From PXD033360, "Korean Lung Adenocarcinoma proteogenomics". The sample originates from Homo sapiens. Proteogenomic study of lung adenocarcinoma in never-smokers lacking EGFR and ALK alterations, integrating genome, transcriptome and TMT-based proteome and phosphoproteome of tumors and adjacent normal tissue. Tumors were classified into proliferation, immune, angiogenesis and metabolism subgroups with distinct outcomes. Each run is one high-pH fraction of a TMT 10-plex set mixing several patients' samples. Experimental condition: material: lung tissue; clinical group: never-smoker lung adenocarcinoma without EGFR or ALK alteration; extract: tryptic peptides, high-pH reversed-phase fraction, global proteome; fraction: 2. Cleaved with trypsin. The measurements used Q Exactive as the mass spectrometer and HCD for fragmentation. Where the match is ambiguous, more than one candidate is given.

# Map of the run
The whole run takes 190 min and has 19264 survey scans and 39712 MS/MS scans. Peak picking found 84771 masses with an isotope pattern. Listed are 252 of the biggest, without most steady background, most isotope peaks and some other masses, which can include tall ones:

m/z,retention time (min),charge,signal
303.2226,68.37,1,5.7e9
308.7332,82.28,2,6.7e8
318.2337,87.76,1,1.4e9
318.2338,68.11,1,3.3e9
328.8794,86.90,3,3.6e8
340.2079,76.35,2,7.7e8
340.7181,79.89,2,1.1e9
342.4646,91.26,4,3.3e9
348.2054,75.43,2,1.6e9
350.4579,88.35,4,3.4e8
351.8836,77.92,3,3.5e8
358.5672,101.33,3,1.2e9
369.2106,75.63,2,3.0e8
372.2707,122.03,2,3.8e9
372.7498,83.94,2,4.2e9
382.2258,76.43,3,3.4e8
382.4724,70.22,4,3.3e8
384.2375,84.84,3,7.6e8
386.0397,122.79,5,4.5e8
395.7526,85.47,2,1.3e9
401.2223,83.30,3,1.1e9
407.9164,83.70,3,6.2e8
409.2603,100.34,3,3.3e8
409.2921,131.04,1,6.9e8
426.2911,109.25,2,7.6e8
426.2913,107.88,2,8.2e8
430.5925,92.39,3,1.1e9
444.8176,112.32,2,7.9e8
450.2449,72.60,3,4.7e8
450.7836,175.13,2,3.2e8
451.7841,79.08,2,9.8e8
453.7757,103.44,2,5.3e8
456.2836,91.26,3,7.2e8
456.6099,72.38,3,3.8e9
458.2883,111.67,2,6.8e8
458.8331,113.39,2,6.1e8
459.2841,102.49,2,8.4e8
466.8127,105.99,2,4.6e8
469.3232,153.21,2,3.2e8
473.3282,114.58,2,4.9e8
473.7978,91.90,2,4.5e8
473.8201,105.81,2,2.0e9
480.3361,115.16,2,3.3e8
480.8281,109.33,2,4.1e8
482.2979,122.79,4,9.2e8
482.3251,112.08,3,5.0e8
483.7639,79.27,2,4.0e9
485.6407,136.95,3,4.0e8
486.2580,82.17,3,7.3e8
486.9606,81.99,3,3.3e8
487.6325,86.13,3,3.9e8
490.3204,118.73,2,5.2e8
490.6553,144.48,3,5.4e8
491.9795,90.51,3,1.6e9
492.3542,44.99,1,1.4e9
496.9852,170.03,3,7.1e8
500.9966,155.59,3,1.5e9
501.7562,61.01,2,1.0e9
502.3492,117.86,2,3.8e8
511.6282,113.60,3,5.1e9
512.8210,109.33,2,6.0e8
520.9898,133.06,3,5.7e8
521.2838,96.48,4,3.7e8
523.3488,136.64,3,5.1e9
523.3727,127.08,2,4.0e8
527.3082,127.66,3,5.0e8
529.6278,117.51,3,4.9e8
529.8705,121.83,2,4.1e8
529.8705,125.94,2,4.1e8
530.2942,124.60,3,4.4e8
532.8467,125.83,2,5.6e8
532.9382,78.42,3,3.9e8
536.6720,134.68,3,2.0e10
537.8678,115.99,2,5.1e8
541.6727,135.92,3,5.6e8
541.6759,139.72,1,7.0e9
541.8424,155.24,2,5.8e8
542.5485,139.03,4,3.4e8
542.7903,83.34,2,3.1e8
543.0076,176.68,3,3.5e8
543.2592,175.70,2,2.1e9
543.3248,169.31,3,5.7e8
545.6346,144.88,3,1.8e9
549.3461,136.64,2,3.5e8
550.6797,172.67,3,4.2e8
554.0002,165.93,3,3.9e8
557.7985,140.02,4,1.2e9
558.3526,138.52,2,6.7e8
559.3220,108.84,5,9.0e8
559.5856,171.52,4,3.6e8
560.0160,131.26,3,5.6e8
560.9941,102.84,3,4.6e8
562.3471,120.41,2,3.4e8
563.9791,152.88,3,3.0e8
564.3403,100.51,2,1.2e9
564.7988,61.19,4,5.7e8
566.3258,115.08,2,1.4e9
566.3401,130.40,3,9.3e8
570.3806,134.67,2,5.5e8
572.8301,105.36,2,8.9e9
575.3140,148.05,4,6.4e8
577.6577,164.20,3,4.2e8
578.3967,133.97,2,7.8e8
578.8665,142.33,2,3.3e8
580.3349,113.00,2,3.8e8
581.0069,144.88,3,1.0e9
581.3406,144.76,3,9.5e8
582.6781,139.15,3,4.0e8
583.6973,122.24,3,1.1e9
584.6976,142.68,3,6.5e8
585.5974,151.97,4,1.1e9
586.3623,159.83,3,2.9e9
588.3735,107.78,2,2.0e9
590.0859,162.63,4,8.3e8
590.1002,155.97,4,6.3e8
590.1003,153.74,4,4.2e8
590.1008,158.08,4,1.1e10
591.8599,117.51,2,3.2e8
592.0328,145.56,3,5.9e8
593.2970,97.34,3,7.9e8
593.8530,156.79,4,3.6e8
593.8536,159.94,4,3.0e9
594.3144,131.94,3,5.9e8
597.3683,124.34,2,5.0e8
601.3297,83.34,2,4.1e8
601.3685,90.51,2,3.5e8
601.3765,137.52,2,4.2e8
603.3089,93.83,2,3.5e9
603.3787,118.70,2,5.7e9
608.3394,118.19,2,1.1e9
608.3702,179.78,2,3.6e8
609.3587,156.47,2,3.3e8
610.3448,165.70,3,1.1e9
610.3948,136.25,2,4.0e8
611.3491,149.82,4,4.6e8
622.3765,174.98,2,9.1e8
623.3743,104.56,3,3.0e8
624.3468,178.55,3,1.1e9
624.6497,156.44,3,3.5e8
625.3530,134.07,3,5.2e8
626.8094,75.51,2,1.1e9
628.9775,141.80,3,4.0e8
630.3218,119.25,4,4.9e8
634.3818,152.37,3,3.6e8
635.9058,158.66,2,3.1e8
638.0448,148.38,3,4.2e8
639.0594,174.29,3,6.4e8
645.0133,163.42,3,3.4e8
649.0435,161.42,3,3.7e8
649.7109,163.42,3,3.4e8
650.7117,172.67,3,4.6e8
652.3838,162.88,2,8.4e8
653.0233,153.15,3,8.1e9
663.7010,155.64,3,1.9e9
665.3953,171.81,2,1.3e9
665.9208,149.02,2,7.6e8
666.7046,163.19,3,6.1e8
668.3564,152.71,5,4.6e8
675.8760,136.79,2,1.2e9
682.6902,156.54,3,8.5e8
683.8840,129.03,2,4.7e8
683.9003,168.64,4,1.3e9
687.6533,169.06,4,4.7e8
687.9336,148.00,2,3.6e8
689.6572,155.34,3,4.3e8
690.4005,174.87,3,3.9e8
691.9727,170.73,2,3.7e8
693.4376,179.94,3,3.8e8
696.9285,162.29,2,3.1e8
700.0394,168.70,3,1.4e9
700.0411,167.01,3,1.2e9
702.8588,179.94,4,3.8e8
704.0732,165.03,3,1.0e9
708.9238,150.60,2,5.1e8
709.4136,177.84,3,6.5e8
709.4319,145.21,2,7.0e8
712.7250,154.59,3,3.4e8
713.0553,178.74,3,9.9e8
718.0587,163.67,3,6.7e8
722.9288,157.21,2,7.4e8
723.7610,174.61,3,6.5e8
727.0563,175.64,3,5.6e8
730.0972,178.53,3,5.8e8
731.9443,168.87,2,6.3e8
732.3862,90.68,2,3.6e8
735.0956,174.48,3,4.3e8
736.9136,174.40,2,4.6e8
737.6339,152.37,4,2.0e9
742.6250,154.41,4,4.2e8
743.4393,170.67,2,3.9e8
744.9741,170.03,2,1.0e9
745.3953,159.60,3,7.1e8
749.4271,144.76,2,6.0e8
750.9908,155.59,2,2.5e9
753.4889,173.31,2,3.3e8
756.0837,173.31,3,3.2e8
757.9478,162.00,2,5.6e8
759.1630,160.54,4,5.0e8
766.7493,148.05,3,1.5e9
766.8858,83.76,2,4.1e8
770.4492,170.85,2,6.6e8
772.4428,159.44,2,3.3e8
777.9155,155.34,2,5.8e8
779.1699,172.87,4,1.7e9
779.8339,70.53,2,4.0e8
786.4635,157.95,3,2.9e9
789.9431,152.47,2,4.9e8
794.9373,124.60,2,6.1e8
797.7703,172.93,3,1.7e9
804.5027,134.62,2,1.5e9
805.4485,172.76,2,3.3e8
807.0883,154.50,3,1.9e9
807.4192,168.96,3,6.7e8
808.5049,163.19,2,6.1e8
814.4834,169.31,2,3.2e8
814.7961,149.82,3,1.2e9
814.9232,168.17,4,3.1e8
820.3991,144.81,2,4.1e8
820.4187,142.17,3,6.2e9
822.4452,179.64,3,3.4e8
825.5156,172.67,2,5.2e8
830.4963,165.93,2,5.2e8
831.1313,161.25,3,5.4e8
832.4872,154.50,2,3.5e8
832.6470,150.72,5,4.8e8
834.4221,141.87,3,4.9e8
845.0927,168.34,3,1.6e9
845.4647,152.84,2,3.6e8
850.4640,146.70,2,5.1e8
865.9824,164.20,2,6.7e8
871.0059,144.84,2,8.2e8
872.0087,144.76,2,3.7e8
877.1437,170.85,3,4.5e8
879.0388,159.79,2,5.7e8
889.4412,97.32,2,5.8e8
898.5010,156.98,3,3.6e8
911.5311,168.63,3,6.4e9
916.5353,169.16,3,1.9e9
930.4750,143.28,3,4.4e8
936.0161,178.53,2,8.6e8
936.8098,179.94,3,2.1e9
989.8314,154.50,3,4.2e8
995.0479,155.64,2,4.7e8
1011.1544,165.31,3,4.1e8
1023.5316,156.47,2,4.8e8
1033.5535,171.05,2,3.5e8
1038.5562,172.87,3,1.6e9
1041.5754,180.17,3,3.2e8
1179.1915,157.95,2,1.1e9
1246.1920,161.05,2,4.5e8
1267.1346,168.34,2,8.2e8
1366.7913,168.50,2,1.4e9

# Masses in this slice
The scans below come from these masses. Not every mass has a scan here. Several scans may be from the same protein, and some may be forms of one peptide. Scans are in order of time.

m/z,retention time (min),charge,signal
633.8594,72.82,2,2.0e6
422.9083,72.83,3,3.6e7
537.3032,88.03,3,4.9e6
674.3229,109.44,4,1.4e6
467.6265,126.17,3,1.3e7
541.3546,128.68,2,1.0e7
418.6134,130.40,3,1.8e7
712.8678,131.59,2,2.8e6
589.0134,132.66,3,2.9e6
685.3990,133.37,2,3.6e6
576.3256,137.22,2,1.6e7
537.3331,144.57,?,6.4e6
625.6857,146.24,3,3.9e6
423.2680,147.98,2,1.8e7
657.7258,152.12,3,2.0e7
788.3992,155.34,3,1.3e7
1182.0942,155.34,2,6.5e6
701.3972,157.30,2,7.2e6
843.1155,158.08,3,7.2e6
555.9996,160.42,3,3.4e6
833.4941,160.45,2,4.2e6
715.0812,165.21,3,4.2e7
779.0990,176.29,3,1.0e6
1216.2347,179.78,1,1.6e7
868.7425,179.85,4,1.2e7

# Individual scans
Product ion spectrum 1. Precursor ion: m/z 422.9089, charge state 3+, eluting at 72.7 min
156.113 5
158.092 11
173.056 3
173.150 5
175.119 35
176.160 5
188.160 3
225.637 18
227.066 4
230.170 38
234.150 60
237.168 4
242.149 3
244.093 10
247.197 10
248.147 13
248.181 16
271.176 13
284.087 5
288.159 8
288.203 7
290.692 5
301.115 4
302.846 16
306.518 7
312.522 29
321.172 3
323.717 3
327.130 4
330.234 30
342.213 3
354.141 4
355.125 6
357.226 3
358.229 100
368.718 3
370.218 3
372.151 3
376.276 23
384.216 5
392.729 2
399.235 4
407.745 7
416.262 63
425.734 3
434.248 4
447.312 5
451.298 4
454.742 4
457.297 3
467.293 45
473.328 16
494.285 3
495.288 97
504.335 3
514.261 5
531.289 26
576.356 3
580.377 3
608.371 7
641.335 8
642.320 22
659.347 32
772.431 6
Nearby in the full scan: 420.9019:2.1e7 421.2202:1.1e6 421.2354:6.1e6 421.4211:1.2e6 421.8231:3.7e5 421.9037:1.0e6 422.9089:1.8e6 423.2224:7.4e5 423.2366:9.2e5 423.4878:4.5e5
Ion assignments: y1 +R (175.12), y2 +L (288.20), y4 +GA (416.26), y5 +D (531.29), y6 +Q (659.35), y7 +I (772.43), b1 +[TMT6plex]-Q (358.23), b2 +H (495.29), b2^2+ (248.15), b3 +I (608.37), b4^2+ +Q (368.72), b6^2+ +DG (454.74), y1-NH3 (158.09), y2-NH3 (271.18), y3-NH3 (342.21), y4-NH3 (399.24), y5-NH3 (514.26), y6-H2O (641.34), y6-NH3 (642.32), y6-H2O^2+ (321.17), a1 (330.23), a2 (467.29), a3 (580.38), int(DG) (173.06), int(IQ) (242.15), int(QD) (244.09), int(QDG) (301.12), int(QDGA) (372.15), tag ion (230.17)
Best match: [TMT6plex]-QHIQDGALR
Assignment confidence: 99%

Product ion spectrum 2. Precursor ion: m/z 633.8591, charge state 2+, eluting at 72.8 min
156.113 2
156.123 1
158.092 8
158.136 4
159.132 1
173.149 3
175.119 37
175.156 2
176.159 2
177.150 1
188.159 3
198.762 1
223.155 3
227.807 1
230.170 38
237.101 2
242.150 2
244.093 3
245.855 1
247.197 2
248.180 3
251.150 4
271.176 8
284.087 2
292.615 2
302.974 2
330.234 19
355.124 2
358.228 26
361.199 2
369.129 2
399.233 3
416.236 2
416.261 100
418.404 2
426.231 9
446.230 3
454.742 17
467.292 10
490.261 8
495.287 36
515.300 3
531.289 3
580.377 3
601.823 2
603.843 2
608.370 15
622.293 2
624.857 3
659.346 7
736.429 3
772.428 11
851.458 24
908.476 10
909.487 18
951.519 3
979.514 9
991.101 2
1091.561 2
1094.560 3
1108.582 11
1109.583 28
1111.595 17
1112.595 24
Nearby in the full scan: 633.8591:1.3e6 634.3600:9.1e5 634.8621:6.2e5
The same neutral mass as scan 1, at another charge and at about the same time. Recurring here: that scan's b2, b3, b6^2+, y1, y4, y5, y6 and y7.
Ion assignments: y1 +R (175.12), y4 +GAL (416.26), y5 +D (531.29), y6 +Q (659.35), y7 +I (772.43), y8 +H (909.49), b1 +[TMT6plex]-Q (358.23), b2 +H (495.29), b3 +I (608.37), b4 +Q (736.43), b5 +D (851.46), b5^2+ (426.23), b6 +G (908.48), b6^2+ (454.74), b7 +A (979.51), b7^2+ (490.26), y1-NH3 (158.09), y2-NH3 (271.18), y4-NH3 (399.23), b6-NH3^2+ (446.23), a1 (330.23), a2 (467.29), a3 (580.38), a7 (951.52), prec-H2O^2+ (624.86), int(HI-CO) (223.16), int(IQ) (242.15), int(QD) (244.09), int(HI) (251.15), tag ion (230.17)
Best match: [TMT6plex]-QHIQDGALR
Assignment confidence: 99%

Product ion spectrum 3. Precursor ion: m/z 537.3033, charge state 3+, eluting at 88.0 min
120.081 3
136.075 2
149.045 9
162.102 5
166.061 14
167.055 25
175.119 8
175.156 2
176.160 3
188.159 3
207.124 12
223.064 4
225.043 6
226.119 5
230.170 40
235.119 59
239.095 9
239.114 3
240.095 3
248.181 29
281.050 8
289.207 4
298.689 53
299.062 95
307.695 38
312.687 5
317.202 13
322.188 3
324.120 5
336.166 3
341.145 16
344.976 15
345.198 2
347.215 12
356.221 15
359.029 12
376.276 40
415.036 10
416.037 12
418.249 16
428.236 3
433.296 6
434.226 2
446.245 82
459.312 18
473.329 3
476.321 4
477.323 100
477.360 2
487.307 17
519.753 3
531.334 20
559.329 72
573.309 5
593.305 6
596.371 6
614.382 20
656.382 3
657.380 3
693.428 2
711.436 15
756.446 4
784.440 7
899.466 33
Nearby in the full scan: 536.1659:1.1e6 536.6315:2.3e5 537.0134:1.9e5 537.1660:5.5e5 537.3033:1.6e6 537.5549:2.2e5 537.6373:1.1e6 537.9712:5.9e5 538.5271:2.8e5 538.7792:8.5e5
Ion assignments: y1 +K[TMT6plex] (376.28), y2 +T (477.32), y3 +H (614.38), y3^2+ (307.70), y4 +P (711.44), y4^2+ (356.22), b1 +[TMT6plex]-S (317.20), b2 +E (446.25), b3 +L (559.33), b4 +P (656.38), b5 +Q (784.44), b6 +D (899.47), y2-H2O (459.31), y3-H2O (596.37), y3-H2O^2+ (298.69), y4-H2O (693.43), y4-H2O^2+ (347.22), b2-H2O (428.24), a1 (289.21), a2 (418.25), a3 (531.33), a5 (756.45), int(PH-CO) (207.12), int(PQ) (226.12), int(PH) (235.12), int(HT) (239.11), int(PHT) (336.17), int(PQD) (341.15), tag ion (230.17)
Best match: [TMT6plex]-SELPQDPHTK[TMT6plex]
Assignment confidence: 99%

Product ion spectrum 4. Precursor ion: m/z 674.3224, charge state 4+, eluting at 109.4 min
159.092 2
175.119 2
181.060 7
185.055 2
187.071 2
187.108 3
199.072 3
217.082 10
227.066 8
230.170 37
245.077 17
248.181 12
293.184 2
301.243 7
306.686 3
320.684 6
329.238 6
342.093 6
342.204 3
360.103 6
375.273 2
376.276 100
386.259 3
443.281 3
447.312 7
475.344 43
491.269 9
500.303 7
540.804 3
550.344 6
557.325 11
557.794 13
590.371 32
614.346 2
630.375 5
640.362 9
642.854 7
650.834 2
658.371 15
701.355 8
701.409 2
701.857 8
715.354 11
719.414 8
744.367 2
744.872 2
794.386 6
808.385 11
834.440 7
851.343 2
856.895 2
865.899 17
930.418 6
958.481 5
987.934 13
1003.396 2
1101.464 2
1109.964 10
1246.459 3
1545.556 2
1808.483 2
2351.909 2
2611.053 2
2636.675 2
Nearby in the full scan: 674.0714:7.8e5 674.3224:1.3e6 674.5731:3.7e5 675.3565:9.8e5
Ion assignments: y1 +K[TMT6plex] (376.28), y2 +V (475.34), y3 +D (590.37), y4 +E (719.41), y5 +D (834.44), b1 +[TMT6plex]-V (329.24), b2 +G (386.26), b3 +G (443.28), b4 +G (500.30), b5 +G (557.33), b6 +T (658.37), b10 (958.48), b11^2+ +R (557.79), b12^2+ +W (650.83), b13^2+ +E (715.35), b15^2+ +GE (808.39), b16^2+ +D (865.90), b17^2+ +E (930.42), b18^2+ +D (987.93), b20^2+ +ED (1109.96), y4-H2O (701.41), b6-H2O (640.36), b16-H2O^2+ (856.90), b20-NH3^2+ (1101.46), a1 (301.24), a6 (630.38), int(EG) (187.07), int(ED-CO) (217.08), int(ED-H2O) (227.07), int(ED) (245.08), int(DED-H2O) (342.09), int(DED) (360.10), immonium W (159.09), tag ion (230.17)
Best match: [TMT6plex]-VGGGGTAGGDRWEGEDEDEDVK[TMT6plex] picked at isotope +1
Assignment confidence: 99%

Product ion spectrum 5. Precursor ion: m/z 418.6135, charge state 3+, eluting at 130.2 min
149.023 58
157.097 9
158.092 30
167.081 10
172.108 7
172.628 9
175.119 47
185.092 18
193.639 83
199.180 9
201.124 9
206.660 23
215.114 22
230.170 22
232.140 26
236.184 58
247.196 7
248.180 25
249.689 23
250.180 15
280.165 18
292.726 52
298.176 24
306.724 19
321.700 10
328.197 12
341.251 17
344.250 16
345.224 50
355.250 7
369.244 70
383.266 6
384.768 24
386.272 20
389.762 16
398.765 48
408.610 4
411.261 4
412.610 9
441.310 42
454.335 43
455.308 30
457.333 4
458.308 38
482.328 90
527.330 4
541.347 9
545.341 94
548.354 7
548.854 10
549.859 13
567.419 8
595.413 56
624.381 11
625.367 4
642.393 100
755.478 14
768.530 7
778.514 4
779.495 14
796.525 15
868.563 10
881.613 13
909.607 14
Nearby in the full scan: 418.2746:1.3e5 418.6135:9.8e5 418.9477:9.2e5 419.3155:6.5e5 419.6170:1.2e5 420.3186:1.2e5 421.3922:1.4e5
Ion assignments: y1 +R (175.12), y2 +G (232.14), y3 +I (345.22), y4 +L (458.31), y5 +S (545.34), y6 +P (642.39), y6^2+ (321.70), y7 +L (755.48), y8 +L (868.56), b1 +[TMT6plex]-R (386.27), b1^2+ (193.64), b2^2+ +L (250.18), b3^2+ +L (306.72), b4^2+ +P (355.25), b5 +S (796.53), b5^2+ (398.77), b6 +L (909.61), b6^2+ (455.31), y1-NH3 (158.09), y2-NH3 (215.11), y3-NH3 (328.20), y5-H2O (527.33), y6-H2O (624.38), y6-NH3 (625.37), b2-NH3 (482.33), b3-NH3 (595.41), b5-H2O (778.51), b5-NH3 (779.50), b5-H2O^2+ (389.76), a5 (768.53), a6 (881.61), prec-H2O^3+ (412.61), int(PS-CO) (157.10), int(PS-H2O) (167.08), int(PS) (185.09), int(SL) (201.12), int(LPS-H2O) (280.17), int(LPS) (298.18), int(LLPS) (411.26), tag ion (230.17)
Best match: [TMT6plex]-RLLPSLIGR
Assignment confidence: 99%

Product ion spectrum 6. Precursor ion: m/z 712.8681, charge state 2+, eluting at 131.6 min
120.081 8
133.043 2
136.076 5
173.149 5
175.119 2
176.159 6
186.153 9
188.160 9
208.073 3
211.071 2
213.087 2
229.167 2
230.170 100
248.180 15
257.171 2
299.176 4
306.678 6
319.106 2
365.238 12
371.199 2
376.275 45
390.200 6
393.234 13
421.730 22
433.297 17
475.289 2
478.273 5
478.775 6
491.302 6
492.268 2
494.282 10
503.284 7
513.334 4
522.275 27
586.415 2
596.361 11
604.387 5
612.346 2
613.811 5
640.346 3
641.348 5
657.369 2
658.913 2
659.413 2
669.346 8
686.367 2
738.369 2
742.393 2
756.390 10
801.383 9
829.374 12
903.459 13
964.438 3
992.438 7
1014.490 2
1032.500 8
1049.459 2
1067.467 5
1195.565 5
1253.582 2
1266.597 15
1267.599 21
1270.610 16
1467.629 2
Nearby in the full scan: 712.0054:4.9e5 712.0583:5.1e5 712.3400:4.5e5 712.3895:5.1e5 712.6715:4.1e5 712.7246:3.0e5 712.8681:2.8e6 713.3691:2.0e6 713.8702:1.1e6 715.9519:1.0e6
Ion assignments: y1 +K[TMT6plex] (376.28), y2 +G (433.30), y3 +Y (596.36), y4 +C[Carbamidomethyl] (756.39), y5 +F (903.46), y6 +E (1032.50), b1 +[TMT6plex]-Y (393.23), b2 +E (522.28), b3 +F (669.35), b4 +C[Carbamidomethyl] (829.37), b5 +Y (992.44), b6 +G (1049.46), y6-H2O (1014.49), a1 (365.24), a2 (494.28), a3 (641.35), a4 (801.38), a5 (964.44), immonium F (120.08), immonium C(cam) (133.04), immonium Y (136.08), tag ion (230.17)
Best match: [TMT6plex]-YEFC[Carbamidomethyl]YGK[TMT6plex]
Assignment confidence: 99%

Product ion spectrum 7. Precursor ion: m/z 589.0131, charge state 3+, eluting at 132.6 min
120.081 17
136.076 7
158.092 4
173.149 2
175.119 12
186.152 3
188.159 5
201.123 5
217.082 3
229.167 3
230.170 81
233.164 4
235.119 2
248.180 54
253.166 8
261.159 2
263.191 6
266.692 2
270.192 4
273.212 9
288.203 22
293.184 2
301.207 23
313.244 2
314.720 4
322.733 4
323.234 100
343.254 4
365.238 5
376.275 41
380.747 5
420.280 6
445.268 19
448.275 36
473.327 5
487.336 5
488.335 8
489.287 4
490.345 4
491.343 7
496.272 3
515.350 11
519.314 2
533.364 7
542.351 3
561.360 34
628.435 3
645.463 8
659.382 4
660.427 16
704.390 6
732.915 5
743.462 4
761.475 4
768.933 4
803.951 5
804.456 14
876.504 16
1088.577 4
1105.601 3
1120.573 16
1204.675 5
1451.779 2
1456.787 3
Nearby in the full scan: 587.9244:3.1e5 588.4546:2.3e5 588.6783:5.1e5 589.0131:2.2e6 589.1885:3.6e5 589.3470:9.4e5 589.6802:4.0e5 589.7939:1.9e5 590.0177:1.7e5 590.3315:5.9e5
Ion assignments: y1 +K[TMT6plex] (376.28), y2^2+ +R (266.69), y3 +I (645.46), y3^2+ (323.23), y4^2+ +D (380.75), y5^2+ +E (445.27), y7 +TD (1105.60), y8 +V (1204.68), y9^2+ +I (659.38), y10^2+ +F (732.92), b1 +[TMT6plex]-A (301.21), b2 +F (448.28), b3 +I (561.36), b4 +V (660.43), b5 +T (761.48), b6 +D (876.50), b8 +ED (1120.57), y2-NH3 (515.35), y3-NH3 (628.44), y3-NH3^2+ (314.72), y7-NH3 (1088.58), b5-H2O (743.46), a1 (273.21), a2 (420.28), a3 (533.36), int(VT) (201.12), int(TD) (217.08), int(FI-CO) (233.16), int(FI) (261.16), int(IR) (270.19), immonium F (120.08), tag ion (230.17)
Best match: [TMT6plex]-AFIVTDEDIRK[TMT6plex]
Assignment confidence: 99%

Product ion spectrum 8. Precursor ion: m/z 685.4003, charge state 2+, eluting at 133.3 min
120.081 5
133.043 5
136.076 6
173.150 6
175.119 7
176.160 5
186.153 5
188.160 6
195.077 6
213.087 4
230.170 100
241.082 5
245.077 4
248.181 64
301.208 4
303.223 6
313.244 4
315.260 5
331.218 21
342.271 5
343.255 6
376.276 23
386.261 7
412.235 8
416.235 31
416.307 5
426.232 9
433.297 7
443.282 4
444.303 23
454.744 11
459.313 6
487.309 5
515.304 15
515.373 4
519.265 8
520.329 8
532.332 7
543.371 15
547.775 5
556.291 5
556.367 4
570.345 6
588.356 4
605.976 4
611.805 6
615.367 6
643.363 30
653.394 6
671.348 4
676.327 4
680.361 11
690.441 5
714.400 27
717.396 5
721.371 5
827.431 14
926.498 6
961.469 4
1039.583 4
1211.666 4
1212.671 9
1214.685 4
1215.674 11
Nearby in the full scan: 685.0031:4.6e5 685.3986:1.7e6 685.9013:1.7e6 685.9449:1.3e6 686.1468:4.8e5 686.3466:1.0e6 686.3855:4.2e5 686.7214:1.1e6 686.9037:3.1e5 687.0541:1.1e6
Ion assignments: y1 +K[TMT6plex] (376.28), y2 +G (433.30), y3 +S (520.33), y4 +C[Carbamidomethyl] (680.36), y5 +F (827.43), y6 +V (926.50), y7 +L (1039.58), b1 +[TMT6plex]-T (331.22), b2 +L (444.30), b3 +V (543.37), b4 +F (690.44), y6-H2O^2+ (454.74), a1 (303.22), a2 (416.31), a3 (515.37), immonium F (120.08), immonium C(cam) (133.04), tag ion (230.17)
Best match: [TMT6plex]-TLVFC[Carbamidomethyl]SGK[TMT6plex]
Assignment confidence: 99%

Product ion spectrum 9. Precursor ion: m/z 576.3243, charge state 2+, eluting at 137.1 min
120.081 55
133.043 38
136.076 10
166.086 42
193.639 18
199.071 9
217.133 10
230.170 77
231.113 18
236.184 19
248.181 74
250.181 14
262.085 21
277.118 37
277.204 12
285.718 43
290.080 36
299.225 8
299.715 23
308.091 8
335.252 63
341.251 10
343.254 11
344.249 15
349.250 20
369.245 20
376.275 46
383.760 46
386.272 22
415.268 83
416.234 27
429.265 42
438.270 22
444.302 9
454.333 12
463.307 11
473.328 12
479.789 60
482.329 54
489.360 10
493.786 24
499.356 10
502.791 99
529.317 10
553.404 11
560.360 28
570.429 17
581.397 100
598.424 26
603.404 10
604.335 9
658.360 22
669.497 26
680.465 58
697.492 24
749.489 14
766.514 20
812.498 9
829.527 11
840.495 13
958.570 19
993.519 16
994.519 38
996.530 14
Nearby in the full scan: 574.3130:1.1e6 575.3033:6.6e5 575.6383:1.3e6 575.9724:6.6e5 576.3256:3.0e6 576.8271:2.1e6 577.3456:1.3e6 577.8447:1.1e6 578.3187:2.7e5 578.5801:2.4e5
Ion assignments: y1 +F (166.09), b1 +[TMT6plex]-R (386.27), b2 +L (499.36), b3 +V (598.42), b4 +V (697.49), b4^2+ (349.25), b5^2+ +C[Carbamidomethyl] (429.27), b6^2+ +E (493.79), y2-H2O (277.12), b2-NH3 (482.33), b3-NH3 (581.40), b4-NH3 (680.47), b5-NH3 (840.50), a3 (570.43), a4 (669.50), immonium F (120.08), immonium C(cam) (133.04), tag ion (230.17)
Best match: [TMT6plex]-RLVVC[Carbamidomethyl]EF
Assignment confidence: 99%

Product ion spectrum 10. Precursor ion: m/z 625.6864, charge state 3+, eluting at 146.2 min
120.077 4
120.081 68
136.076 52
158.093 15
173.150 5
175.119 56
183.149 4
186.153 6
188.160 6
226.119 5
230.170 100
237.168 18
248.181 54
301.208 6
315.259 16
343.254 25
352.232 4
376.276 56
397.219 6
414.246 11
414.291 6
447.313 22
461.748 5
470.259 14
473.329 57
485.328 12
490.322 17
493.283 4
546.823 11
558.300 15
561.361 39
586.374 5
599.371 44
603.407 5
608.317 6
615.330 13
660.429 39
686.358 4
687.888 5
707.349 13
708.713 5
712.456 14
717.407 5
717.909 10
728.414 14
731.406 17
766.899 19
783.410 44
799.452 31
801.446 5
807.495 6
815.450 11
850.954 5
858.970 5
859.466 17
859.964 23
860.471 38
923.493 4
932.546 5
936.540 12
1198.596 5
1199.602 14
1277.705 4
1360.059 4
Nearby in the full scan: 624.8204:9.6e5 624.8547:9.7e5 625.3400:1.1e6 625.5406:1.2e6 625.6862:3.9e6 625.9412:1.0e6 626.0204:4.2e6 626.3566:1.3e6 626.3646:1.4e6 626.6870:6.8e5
Ion assignments: y1 +R (175.12), y4 +PAA (414.25), y6 +GS (558.30), y7 +Q (686.36), y8 +P (783.41), y9^2+ +R (470.26), y11^2+ +FE (608.32), y14^2+ +FAV (766.90), b1 +[TMT6plex]-L (343.25), b2 +F (490.32), b3 +A (561.36), b4 +V (660.43), b5 +F (807.50), b6 +E (936.54), b7^2+ +R (546.82), b10^2+ +PQG (687.89), b11^2+ +S (731.41), b13^2+ +PA (815.45), y1-NH3 (158.09), y4-NH3 (397.22), y9-NH3^2+ (461.75), y11-NH3 (1198.60), a1 (315.26), int(PQ) (226.12), immonium F (120.08), tag ion (230.17)
Best match: [TMT6plex]-LFAVFERPQGSPAAR
Assignment confidence: 99%

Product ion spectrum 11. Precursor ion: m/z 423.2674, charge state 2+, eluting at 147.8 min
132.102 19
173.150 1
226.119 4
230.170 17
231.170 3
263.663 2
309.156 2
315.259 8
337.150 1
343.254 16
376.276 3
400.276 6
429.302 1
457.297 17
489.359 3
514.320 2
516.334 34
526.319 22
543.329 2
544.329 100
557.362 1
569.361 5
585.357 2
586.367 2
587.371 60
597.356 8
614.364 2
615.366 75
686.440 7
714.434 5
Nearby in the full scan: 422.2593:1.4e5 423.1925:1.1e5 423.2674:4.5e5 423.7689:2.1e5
Ion assignments: no ion series assigned
Best match: no reliable match

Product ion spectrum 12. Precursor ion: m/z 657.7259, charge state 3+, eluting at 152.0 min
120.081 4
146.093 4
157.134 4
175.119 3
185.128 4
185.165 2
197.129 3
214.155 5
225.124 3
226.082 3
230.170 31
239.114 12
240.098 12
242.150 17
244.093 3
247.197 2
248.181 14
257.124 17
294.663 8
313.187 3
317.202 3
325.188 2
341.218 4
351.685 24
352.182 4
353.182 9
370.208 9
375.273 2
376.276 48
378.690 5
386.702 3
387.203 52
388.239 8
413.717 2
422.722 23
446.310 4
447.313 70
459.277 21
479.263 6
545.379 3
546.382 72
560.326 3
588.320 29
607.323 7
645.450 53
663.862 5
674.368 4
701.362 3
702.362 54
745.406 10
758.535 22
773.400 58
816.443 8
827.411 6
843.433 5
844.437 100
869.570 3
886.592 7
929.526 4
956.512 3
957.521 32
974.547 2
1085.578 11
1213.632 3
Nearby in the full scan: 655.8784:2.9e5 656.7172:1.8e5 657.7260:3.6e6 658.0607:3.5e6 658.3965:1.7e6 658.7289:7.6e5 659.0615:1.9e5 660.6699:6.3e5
Ion assignments: y1 +K[TMT6plex] (376.28), y2 +A (447.31), y3 +V (546.38), y4 +V (645.45), y5 +L (758.54), y6 +Q (886.59), b1 +[TMT6plex]-S (317.20), b2 +A (388.24), b3 +A (459.28), b4 +E (588.32), b5 +N (702.36), b6 +A (773.40), b7 +A (844.44), b8 +L (957.52), b9 +Q (1085.58), b10 +Q (1213.63), y6-NH3 (869.57), b7-NH3 (827.41), a4 (560.33), a5 (674.37), a6 (745.41), a7 (816.44), a8 (929.53), int(AL-CO) (157.13), int(AL) (185.13), int(LQ-CO) (214.16), int(EN-H2O) (226.08), int(LQ) (242.15), int(EN) (244.09), int(QQ) (257.12), int(ALQ) (313.19), int(QLV) (341.22), int(LQQ) (370.21), tag ion (230.17)
Best match: [TMT6plex]-SAAENAALQQLVVAK[TMT6plex]
Assignment confidence: 99%

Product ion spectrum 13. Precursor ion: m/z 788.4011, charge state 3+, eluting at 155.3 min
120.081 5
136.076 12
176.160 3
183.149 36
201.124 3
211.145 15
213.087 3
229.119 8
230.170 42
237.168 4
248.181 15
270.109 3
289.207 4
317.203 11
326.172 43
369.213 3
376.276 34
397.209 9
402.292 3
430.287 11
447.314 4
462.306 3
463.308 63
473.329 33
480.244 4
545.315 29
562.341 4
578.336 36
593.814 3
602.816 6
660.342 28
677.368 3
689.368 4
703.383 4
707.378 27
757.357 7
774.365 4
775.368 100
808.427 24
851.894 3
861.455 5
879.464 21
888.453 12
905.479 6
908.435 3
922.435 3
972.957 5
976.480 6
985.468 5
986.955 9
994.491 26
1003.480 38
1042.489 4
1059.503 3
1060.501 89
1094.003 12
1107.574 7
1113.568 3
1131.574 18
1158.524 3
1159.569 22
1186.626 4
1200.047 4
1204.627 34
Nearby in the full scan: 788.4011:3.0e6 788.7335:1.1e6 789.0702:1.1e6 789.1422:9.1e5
Ion assignments: y1 +K[TMT6plex] (376.28), y2 +S (463.31), y3 +D (578.34), y4 +E (707.38), y5 +T (808.43), y6 +A (879.46), y7 +D (994.49), y8 +L (1107.57), y9 +P (1204.63), y9^2+ (602.82), b1 +[TMT6plex]-S (317.20), b2 +L (430.29), b3 +D (545.32), b4 +D (660.34), b5 +D (775.37), b6 +L (888.45), b7 +D (1003.48), b8 +G (1060.50), b9 +V (1159.57), y4-H2O (689.37), y6-H2O (861.46), y7-H2O (976.48), y9-H2O (1186.63), y9-H2O^2+ (593.81), b5-H2O (757.36), b7-H2O (985.47), b8-H2O (1042.49), a1 (289.21), a2 (402.29), a9 (1131.57), int(PL-CO) (183.15), int(LD-CO) (201.12), int(PL) (211.15), int(LD) (229.12), int(PLD) (326.17), int(PLDA) (397.21), tag ion (230.17)
Best match: [TMT6plex]-SLDDDLDGVPLDATEDSK[TMT6plex]
Assignment confidence: 99%

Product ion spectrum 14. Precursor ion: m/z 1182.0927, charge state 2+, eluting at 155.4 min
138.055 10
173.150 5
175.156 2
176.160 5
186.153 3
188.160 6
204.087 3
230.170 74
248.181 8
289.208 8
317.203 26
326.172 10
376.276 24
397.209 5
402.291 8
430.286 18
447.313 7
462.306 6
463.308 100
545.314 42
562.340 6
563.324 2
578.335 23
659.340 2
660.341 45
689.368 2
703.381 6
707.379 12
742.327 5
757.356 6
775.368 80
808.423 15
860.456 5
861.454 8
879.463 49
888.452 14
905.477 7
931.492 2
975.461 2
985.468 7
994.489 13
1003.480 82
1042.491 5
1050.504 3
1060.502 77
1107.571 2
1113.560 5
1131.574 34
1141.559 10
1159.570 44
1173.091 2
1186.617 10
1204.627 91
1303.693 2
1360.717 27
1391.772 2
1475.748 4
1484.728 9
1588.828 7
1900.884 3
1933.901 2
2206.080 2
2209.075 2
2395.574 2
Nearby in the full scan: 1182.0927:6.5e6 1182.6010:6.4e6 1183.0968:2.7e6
The same neutral mass as scan 13, in a different charge state and at about the same time. Shared peaks include scan 13's y2, y3, y4, y5, y6, y7, y8 and y9.
Ion assignments: y1 +K[TMT6plex] (376.28), y2 +S (463.31), y3 +D (578.34), y4 +E (707.38), y5 +T (808.42), y6 +A (879.46), y7 +D (994.49), y8 +L (1107.57), y9 +P (1204.63), y10 +V (1303.69), y11 +G (1360.72), y12 +D (1475.75), y13 +L (1588.83), y16 +DDD (1933.90), b1 +[TMT6plex]-S (317.20), b2 +L (430.29), b3 +D (545.31), b4 +D (660.34), b5 +D (775.37), b6 +L (888.45), b7 +D (1003.48), b8 +G (1060.50), b9 +V (1159.57), b12 +PLD (1484.73), b16 (1900.88), y4-H2O (689.37), y6-H2O (861.45), y9-H2O (1186.62), b5-H2O (757.36), b7-H2O (985.47), b8-H2O (1042.49), b9-H2O (1141.56), a1 (289.21), a2 (402.29), a6 (860.46), a9 (1131.57), prec-H2O^2+ (1173.09), int(PLD) (326.17), int(PLDA) (397.21), tag ion (230.17)
Best match: [TMT6plex]-SLDDDLDGVPLDATEDSK[TMT6plex]
Assignment confidence: 99%

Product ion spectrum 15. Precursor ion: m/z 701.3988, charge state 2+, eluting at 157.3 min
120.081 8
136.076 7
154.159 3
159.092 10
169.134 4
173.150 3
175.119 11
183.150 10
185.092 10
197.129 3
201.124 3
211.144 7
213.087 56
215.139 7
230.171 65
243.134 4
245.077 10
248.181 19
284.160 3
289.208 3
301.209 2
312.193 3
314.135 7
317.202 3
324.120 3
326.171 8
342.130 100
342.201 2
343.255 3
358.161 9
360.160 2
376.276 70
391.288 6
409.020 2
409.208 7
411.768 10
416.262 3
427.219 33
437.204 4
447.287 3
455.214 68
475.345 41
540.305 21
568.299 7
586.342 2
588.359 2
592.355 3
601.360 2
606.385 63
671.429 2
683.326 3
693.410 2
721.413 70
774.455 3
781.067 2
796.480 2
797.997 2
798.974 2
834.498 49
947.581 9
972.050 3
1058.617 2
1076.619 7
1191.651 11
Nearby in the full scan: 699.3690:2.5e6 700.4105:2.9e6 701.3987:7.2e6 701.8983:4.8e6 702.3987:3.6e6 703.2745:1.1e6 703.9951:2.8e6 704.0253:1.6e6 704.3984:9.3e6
Ion assignments: y1 +K[TMT6plex] (376.28), y2 +V (475.35), y3 +M (606.39), y4 +D (721.41), y5 +I (834.50), y6 +I (947.58), y7 +E (1076.62), y8 +D (1191.65), b2 +IP (211.14), b3 +D (326.17), b4 +E (455.21), b5 +I (568.30), y7-H2O (1058.62), b4-H2O (437.20), a2 (183.15), a4 (427.22), a5 (540.31), int(PD-CO) (185.09), int(PD) (213.09), int(EI-CO) (215.14), int(EI) (243.13), int(DE) (245.08), int(PDE-H2O) (324.12), int(PDE) (342.13), int(IID) (342.20), int(DEI) (358.16), int(IDM) (360.16), int(PDEIID) (683.33), tag ion (230.17)
Best match: IPDEIIDMVK[TMT6plex]
Assignment confidence: 99%

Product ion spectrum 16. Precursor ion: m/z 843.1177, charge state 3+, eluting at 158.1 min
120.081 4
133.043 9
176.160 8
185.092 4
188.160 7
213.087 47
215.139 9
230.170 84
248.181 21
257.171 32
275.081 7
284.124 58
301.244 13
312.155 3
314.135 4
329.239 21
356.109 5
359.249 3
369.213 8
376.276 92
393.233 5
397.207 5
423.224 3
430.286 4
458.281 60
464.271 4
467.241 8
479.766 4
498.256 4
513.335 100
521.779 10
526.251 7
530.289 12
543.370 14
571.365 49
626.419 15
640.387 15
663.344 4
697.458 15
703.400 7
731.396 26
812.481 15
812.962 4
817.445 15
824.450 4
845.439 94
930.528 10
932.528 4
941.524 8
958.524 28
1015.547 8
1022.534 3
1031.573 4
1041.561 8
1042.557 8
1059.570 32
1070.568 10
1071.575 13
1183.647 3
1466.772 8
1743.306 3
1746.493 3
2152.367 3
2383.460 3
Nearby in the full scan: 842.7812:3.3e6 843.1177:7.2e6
Ion assignments: y1 +K[TMT6plex] (376.28), y2 +H (513.34), y2^2+ (257.17), y3 +I (626.42), y4 +A (697.46), y5 +D (812.48), y6 +E (941.52), y7 +E (1070.57), y8 +L (1183.65), y11 +PDA (1466.77), b1 +[TMT6plex]-V (329.24), b2 +E (458.28), b3 +I (571.37), b4 +C[Carbamidomethyl] (731.40), b5 +N (845.44), b6 +L (958.52), b7 +T (1059.57), y1-NH3 (359.25), b7-H2O (1041.56), a1 (301.24), a2 (430.29), a3 (543.37), a4 (703.40), a5 (817.45), a6 (930.53), a7 (1031.57), int(PD-CO) (185.09), int(PD) (213.09), int(LT) (215.14), int(C[Carbamidomethyl]N) (275.08), int(PDA) (284.12), int(TPD) (314.14), int(PDAL) (397.21), int(PDALE) (526.25), immonium C(cam) (133.04), tag ion (230.17), b7-H2O isotope (1042.56), y7 isotope (1071.58)
Best match: [TMT6plex]-VEIC[Carbamidomethyl]NLTPDALEEDAIHK[TMT6plex] picked at isotope +2
Assignment confidence: 99%

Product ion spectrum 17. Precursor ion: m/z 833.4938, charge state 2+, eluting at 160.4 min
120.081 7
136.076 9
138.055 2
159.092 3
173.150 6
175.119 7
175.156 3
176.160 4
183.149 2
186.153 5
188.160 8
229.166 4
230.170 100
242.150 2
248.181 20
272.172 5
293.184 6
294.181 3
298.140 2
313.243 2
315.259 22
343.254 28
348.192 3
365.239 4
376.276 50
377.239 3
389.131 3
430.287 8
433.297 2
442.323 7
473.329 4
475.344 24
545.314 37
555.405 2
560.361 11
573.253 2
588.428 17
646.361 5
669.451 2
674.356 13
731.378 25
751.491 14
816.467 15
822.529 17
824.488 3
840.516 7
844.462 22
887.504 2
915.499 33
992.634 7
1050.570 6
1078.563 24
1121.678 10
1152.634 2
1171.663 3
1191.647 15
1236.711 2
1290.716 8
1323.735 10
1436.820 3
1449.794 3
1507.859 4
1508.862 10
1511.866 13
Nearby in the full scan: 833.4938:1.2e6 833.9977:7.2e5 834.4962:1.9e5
Ion assignments: y1 +K[TMT6plex] (376.28), y2 +V (475.34), y3 +L (588.43), y4 +Y (751.49), y5 +A (822.53), y7 +GI (992.63), y8 +E (1121.68), y9 +D (1236.71), y10 +S (1323.74), b1 +[TMT6plex]-I (343.25), b2 +S (430.29), b3 +D (545.31), b4 +E (674.36), b5 +G (731.38), b6 +I (844.46), b7 +A (915.50), b8 +Y (1078.56), b9 +L (1191.65), b10 +V (1290.72), a1 (315.26), a4 (646.36), a6 (816.47), a7 (887.50), a8 (1050.57), prec-H2O^2+ (824.49), int(GIA) (242.15), int(IAY) (348.19), int(SDEG) (389.13), immonium Y (136.08), tag ion (230.17)
Best match: [TMT6plex]-ISDEGIAYLVK[TMT6plex]
Assignment confidence: 99%

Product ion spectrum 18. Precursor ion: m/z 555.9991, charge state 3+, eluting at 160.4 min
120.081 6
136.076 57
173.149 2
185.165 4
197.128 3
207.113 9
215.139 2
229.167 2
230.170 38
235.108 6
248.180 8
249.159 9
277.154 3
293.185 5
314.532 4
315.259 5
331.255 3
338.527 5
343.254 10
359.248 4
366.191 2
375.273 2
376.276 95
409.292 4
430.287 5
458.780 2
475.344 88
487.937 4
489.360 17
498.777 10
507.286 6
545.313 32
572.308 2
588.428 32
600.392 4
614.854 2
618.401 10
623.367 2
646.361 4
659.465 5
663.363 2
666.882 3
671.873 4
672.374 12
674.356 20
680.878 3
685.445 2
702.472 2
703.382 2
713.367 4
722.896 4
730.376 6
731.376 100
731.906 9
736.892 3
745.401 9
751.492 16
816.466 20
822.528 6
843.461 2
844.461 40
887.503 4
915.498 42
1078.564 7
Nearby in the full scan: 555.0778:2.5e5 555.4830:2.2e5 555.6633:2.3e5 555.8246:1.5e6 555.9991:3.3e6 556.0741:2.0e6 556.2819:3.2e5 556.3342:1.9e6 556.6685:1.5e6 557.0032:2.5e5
The same neutral mass as scan 17, in a different charge state and at about the same time. The peaks in common include that scan's b6, b7, b8, y1, y2, y3, y4 and y5.
Ion assignments: y1 +K[TMT6plex] (376.28), y2 +V (475.34), y3 +L (588.43), y4 +Y (751.49), y5 +A (822.53), b1 +[TMT6plex]-I (343.25), b2 +S (430.29), b3 +D (545.31), b4 +E (674.36), b5 +G (731.38), b6 +I (844.46), b7 +A (915.50), b8 +Y (1078.56), y1-NH3 (359.25), b5-H2O (713.37), a1 (315.26), a4 (646.36), a5 (703.38), a6 (816.47), a7 (887.50), int(AY-CO) (207.11), int(AY) (235.11), int(YL-CO) (249.16), int(YL) (277.15), immonium Y (136.08), tag ion (230.17)
Best match: [TMT6plex]-ISDEGIAYLVK[TMT6plex]
Assignment confidence: 99%

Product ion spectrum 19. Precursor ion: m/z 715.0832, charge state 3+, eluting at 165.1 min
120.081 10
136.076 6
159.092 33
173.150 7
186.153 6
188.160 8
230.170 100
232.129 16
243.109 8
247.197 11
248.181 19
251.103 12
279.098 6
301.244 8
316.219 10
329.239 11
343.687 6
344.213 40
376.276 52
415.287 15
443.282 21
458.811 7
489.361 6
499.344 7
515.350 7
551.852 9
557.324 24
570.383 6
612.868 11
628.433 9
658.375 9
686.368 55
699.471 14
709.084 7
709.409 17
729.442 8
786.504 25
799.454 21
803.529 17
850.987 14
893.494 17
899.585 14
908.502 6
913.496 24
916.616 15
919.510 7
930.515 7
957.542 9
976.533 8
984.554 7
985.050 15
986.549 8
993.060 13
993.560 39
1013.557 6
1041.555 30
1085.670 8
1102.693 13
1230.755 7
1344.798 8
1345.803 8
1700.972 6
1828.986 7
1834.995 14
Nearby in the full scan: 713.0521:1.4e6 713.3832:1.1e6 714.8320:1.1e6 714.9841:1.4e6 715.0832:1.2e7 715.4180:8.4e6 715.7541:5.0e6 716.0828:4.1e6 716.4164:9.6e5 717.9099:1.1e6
Ion assignments: y1 +K[TMT6plex] (376.28), y5 (803.53), y6 +L (916.62), y6^2+ (458.81), y7 +W (1102.69), y7^2+ (551.85), y8 +Q (1230.76), y9 +N (1344.80), y10^2+ +L (729.44), y12 +NE (1700.97), y12^2+ (850.99), b1 +[TMT6plex]-N (344.21), b2 +V (443.28), b3 +N (557.32), b4 +E (686.37), b5 +L (799.45), b6 +N (913.50), b7 +Q (1041.56), y2-NH3 (515.35), y3-NH3 (628.43), y4-NH3 (699.47), y5-NH3 (786.50), y6-NH3 (899.59), y7-NH3 (1085.67), a1 (316.22), a2 (415.29), a4 (658.38), a7 (1013.56), prec-H2O^3+ (709.08), prec-NH3^3+ (709.41), int(NQ) (243.11), immonium W (159.09), tag ion (230.17), y9 isotope (1345.80)
Best match: [TMT6plex]-NVNELNQWLSALRK[TMT6plex]
Assignment confidence: 99%

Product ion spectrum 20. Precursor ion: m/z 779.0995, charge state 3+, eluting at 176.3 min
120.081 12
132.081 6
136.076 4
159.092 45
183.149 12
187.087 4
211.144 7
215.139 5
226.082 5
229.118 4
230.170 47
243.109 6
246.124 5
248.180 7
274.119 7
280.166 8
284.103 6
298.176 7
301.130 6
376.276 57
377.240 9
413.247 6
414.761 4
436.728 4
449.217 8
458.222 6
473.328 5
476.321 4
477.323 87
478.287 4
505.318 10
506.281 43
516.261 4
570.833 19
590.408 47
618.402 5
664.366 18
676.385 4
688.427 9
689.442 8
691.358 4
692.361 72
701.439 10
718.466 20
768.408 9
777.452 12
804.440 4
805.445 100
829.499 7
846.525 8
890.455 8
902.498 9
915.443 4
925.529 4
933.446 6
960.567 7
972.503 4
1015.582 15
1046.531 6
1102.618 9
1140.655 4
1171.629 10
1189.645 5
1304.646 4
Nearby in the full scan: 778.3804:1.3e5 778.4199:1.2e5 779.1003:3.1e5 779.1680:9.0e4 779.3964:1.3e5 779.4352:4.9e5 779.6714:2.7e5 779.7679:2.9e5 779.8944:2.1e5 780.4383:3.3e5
Ion assignments: y1 +K[TMT6plex] (376.28), y2 +T (477.32), y3 +I (590.41), y4 +Q (718.47), y5 +Q (846.53), y6 +N (960.57), b1 +[TMT6plex]-F (377.24), b2 +E (506.28), b3 +W (692.36), b4 +L (805.45), b5 +P (902.50), b6 +I (1015.58), b7 +S (1102.62), b8 +S (1189.65), y4-NH3 (701.44), y5-NH3 (829.50), y5-H2O^2+ (414.76), b8-H2O (1171.63), a2 (478.29), a3 (664.37), a4 (777.45), int(LP-CO) (183.15), int(LP) (211.14), int(IT) (215.14), int(NQ) (243.11), int(SW-CO) (246.12), int(SW) (274.12), int(PIS-H2O) (280.17), int(PIS) (298.18), int(WN) (301.13), immonium F (120.08), immonium W (159.09), tag ion (230.17)
Best match: [TMT6plex]-FEWLPISSWNQQITK[TMT6plex]
Assignment confidence: 99%

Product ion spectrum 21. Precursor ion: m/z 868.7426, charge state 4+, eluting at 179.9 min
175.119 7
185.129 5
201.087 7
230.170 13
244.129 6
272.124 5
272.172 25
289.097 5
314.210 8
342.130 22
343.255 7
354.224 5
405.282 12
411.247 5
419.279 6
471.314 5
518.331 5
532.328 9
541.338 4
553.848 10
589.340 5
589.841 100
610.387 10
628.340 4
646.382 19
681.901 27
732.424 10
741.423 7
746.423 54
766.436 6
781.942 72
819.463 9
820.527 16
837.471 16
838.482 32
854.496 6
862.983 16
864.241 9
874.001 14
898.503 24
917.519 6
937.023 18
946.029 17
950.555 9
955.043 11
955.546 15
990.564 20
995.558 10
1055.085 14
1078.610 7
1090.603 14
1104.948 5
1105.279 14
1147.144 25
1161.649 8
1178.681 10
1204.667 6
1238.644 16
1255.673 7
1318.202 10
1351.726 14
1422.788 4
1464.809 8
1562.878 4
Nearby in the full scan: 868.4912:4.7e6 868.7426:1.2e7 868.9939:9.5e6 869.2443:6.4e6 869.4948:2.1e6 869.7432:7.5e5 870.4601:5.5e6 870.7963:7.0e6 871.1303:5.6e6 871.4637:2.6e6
Ion assignments: y1 +R (175.12), y2 +P (272.17), y7 (854.50), y10 +C[Carbamidomethyl]QL (1255.67), y10^2+ (628.34), y12^2+ +IL (741.42), y14^2+ +GV (819.46), y15^2+ +S (862.98), y16^2+ +A (898.50), y17^2+ +L (955.04), y18^2+ +A (990.56), y19^2+ +E (1055.09), y20^2+ +A (1090.60), y21^2+ +L (1147.14), y22^2+ +D (1204.67), y26^2+ (1422.79), b1 +[TMT6plex]-L (343.26), b2 +Q (471.31), b3^2+ +R (314.21), b5^2+ +PL (419.28), b7^2+ +PE (532.33), b8 +D (1178.68), b8^2+ (589.84), b9^2+ +L (646.38), b10^2+ +A (681.90), b11^2+ +E (746.42), b12 +A (1562.88), b12^2+ (781.94), b13^2+ +L (838.48), b14^2+ +A (874.00), b15^2+ +S (917.52), b16^2+ +G (946.03), b17^2+ +V (995.56), y3-NH3 (411.25), y6-NH3 (766.44), y7-NH3 (837.47), y8-NH3 (950.56), y9-NH3 (1078.61), y10-NH3 (1238.64), y11-NH3 (1351.73), y12-NH3 (1464.81), b3-NH3 (610.39), b4-NH3^2+ (354.22), b5-NH3 (820.53), b8-NH3 (1161.65), b16-H2O^2+ (937.02), prec-NH3^4+ (864.24), int(LA) (185.13), int(AE) (201.09), int(SGV) (244.13), int(AEA) (272.12), int(C[Carbamidomethyl]Q) (289.10), int(PED) (342.13), tag ion (230.17), y17^2+ isotope (955.55)
Best match: [TMT6plex]-LQRPLPEDLAEALASGVILC[Carbamidomethyl]QLANQLRPR picked at isotope +1
Assignment confidence: 99%

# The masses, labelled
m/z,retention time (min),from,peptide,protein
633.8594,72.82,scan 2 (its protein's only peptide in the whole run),[TMT6plex]-QHIQDGALR,MOGS (rests on one peptide)
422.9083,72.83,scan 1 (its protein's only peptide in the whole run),[TMT6plex]-QHIQDGALR,MOGS (rests on one peptide)
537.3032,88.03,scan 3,[TMT6plex]-SELPQDPHTK[TMT6plex],PPP2R5C
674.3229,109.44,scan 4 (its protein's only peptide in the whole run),[TMT6plex]-VGGGGTAGGDRWEGEDEDEDVK[TMT6plex] picked at isotope +1,EIF3J (rests on one peptide)
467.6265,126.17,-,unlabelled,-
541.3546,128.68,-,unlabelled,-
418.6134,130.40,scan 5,[TMT6plex]-RLLPSLIGR,RSL1D1
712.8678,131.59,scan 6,[TMT6plex]-YEFC[Carbamidomethyl]YGK[TMT6plex],ERLEC1
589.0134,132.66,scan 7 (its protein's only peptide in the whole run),[TMT6plex]-AFIVTDEDIRK[TMT6plex],MBD2 (rests on one peptide)
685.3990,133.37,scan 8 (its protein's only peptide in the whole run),[TMT6plex]-TLVFC[Carbamidomethyl]SGK[TMT6plex],DHTKD1 (rests on one peptide)
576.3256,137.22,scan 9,[TMT6plex]-RLVVC[Carbamidomethyl]EF,SFTPD
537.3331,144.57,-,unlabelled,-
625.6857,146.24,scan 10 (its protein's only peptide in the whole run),[TMT6plex]-LFAVFERPQGSPAAR,PLXND1 (rests on one peptide)
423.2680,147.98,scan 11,unlabelled,-
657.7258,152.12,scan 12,[TMT6plex]-SAAENAALQQLVVAK[TMT6plex],SFTPD
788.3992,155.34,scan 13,[TMT6plex]-SLDDDLDGVPLDATEDSK[TMT6plex],U2SURP
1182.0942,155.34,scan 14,[TMT6plex]-SLDDDLDGVPLDATEDSK[TMT6plex],U2SURP
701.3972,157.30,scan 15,IPDEIIDMVK[TMT6plex],LSM4
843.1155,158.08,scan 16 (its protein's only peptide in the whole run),[TMT6plex]-VEIC[Carbamidomethyl]NLTPDALEEDAIHK[TMT6plex] picked at isotope +2,CAPN9 (rests on one peptide)
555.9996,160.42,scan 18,[TMT6plex]-ISDEGIAYLVK[TMT6plex],RFC4
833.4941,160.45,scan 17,[TMT6plex]-ISDEGIAYLVK[TMT6plex],RFC4
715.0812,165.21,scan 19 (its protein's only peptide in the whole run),[TMT6plex]-NVNELNQWLSALRK[TMT6plex],RASAL1 (rests on one peptide)
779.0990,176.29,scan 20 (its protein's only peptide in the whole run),[TMT6plex]-FEWLPISSWNQQITK[TMT6plex],USP40 (rests on one peptide)
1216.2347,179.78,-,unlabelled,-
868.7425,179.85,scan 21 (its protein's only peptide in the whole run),[TMT6plex]-LQRPLPEDLAEALASGVILC[Carbamidomethyl]QLANQLRPR picked at isotope +1,LRCH4 (rests on one peptide)

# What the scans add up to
- Scans 9 and 12: 2 peptides of Pulmonary surfactant-associated protein D (SFTPD, P35247). These scans cover residues 293-307 and 369-375 of its 375 residues.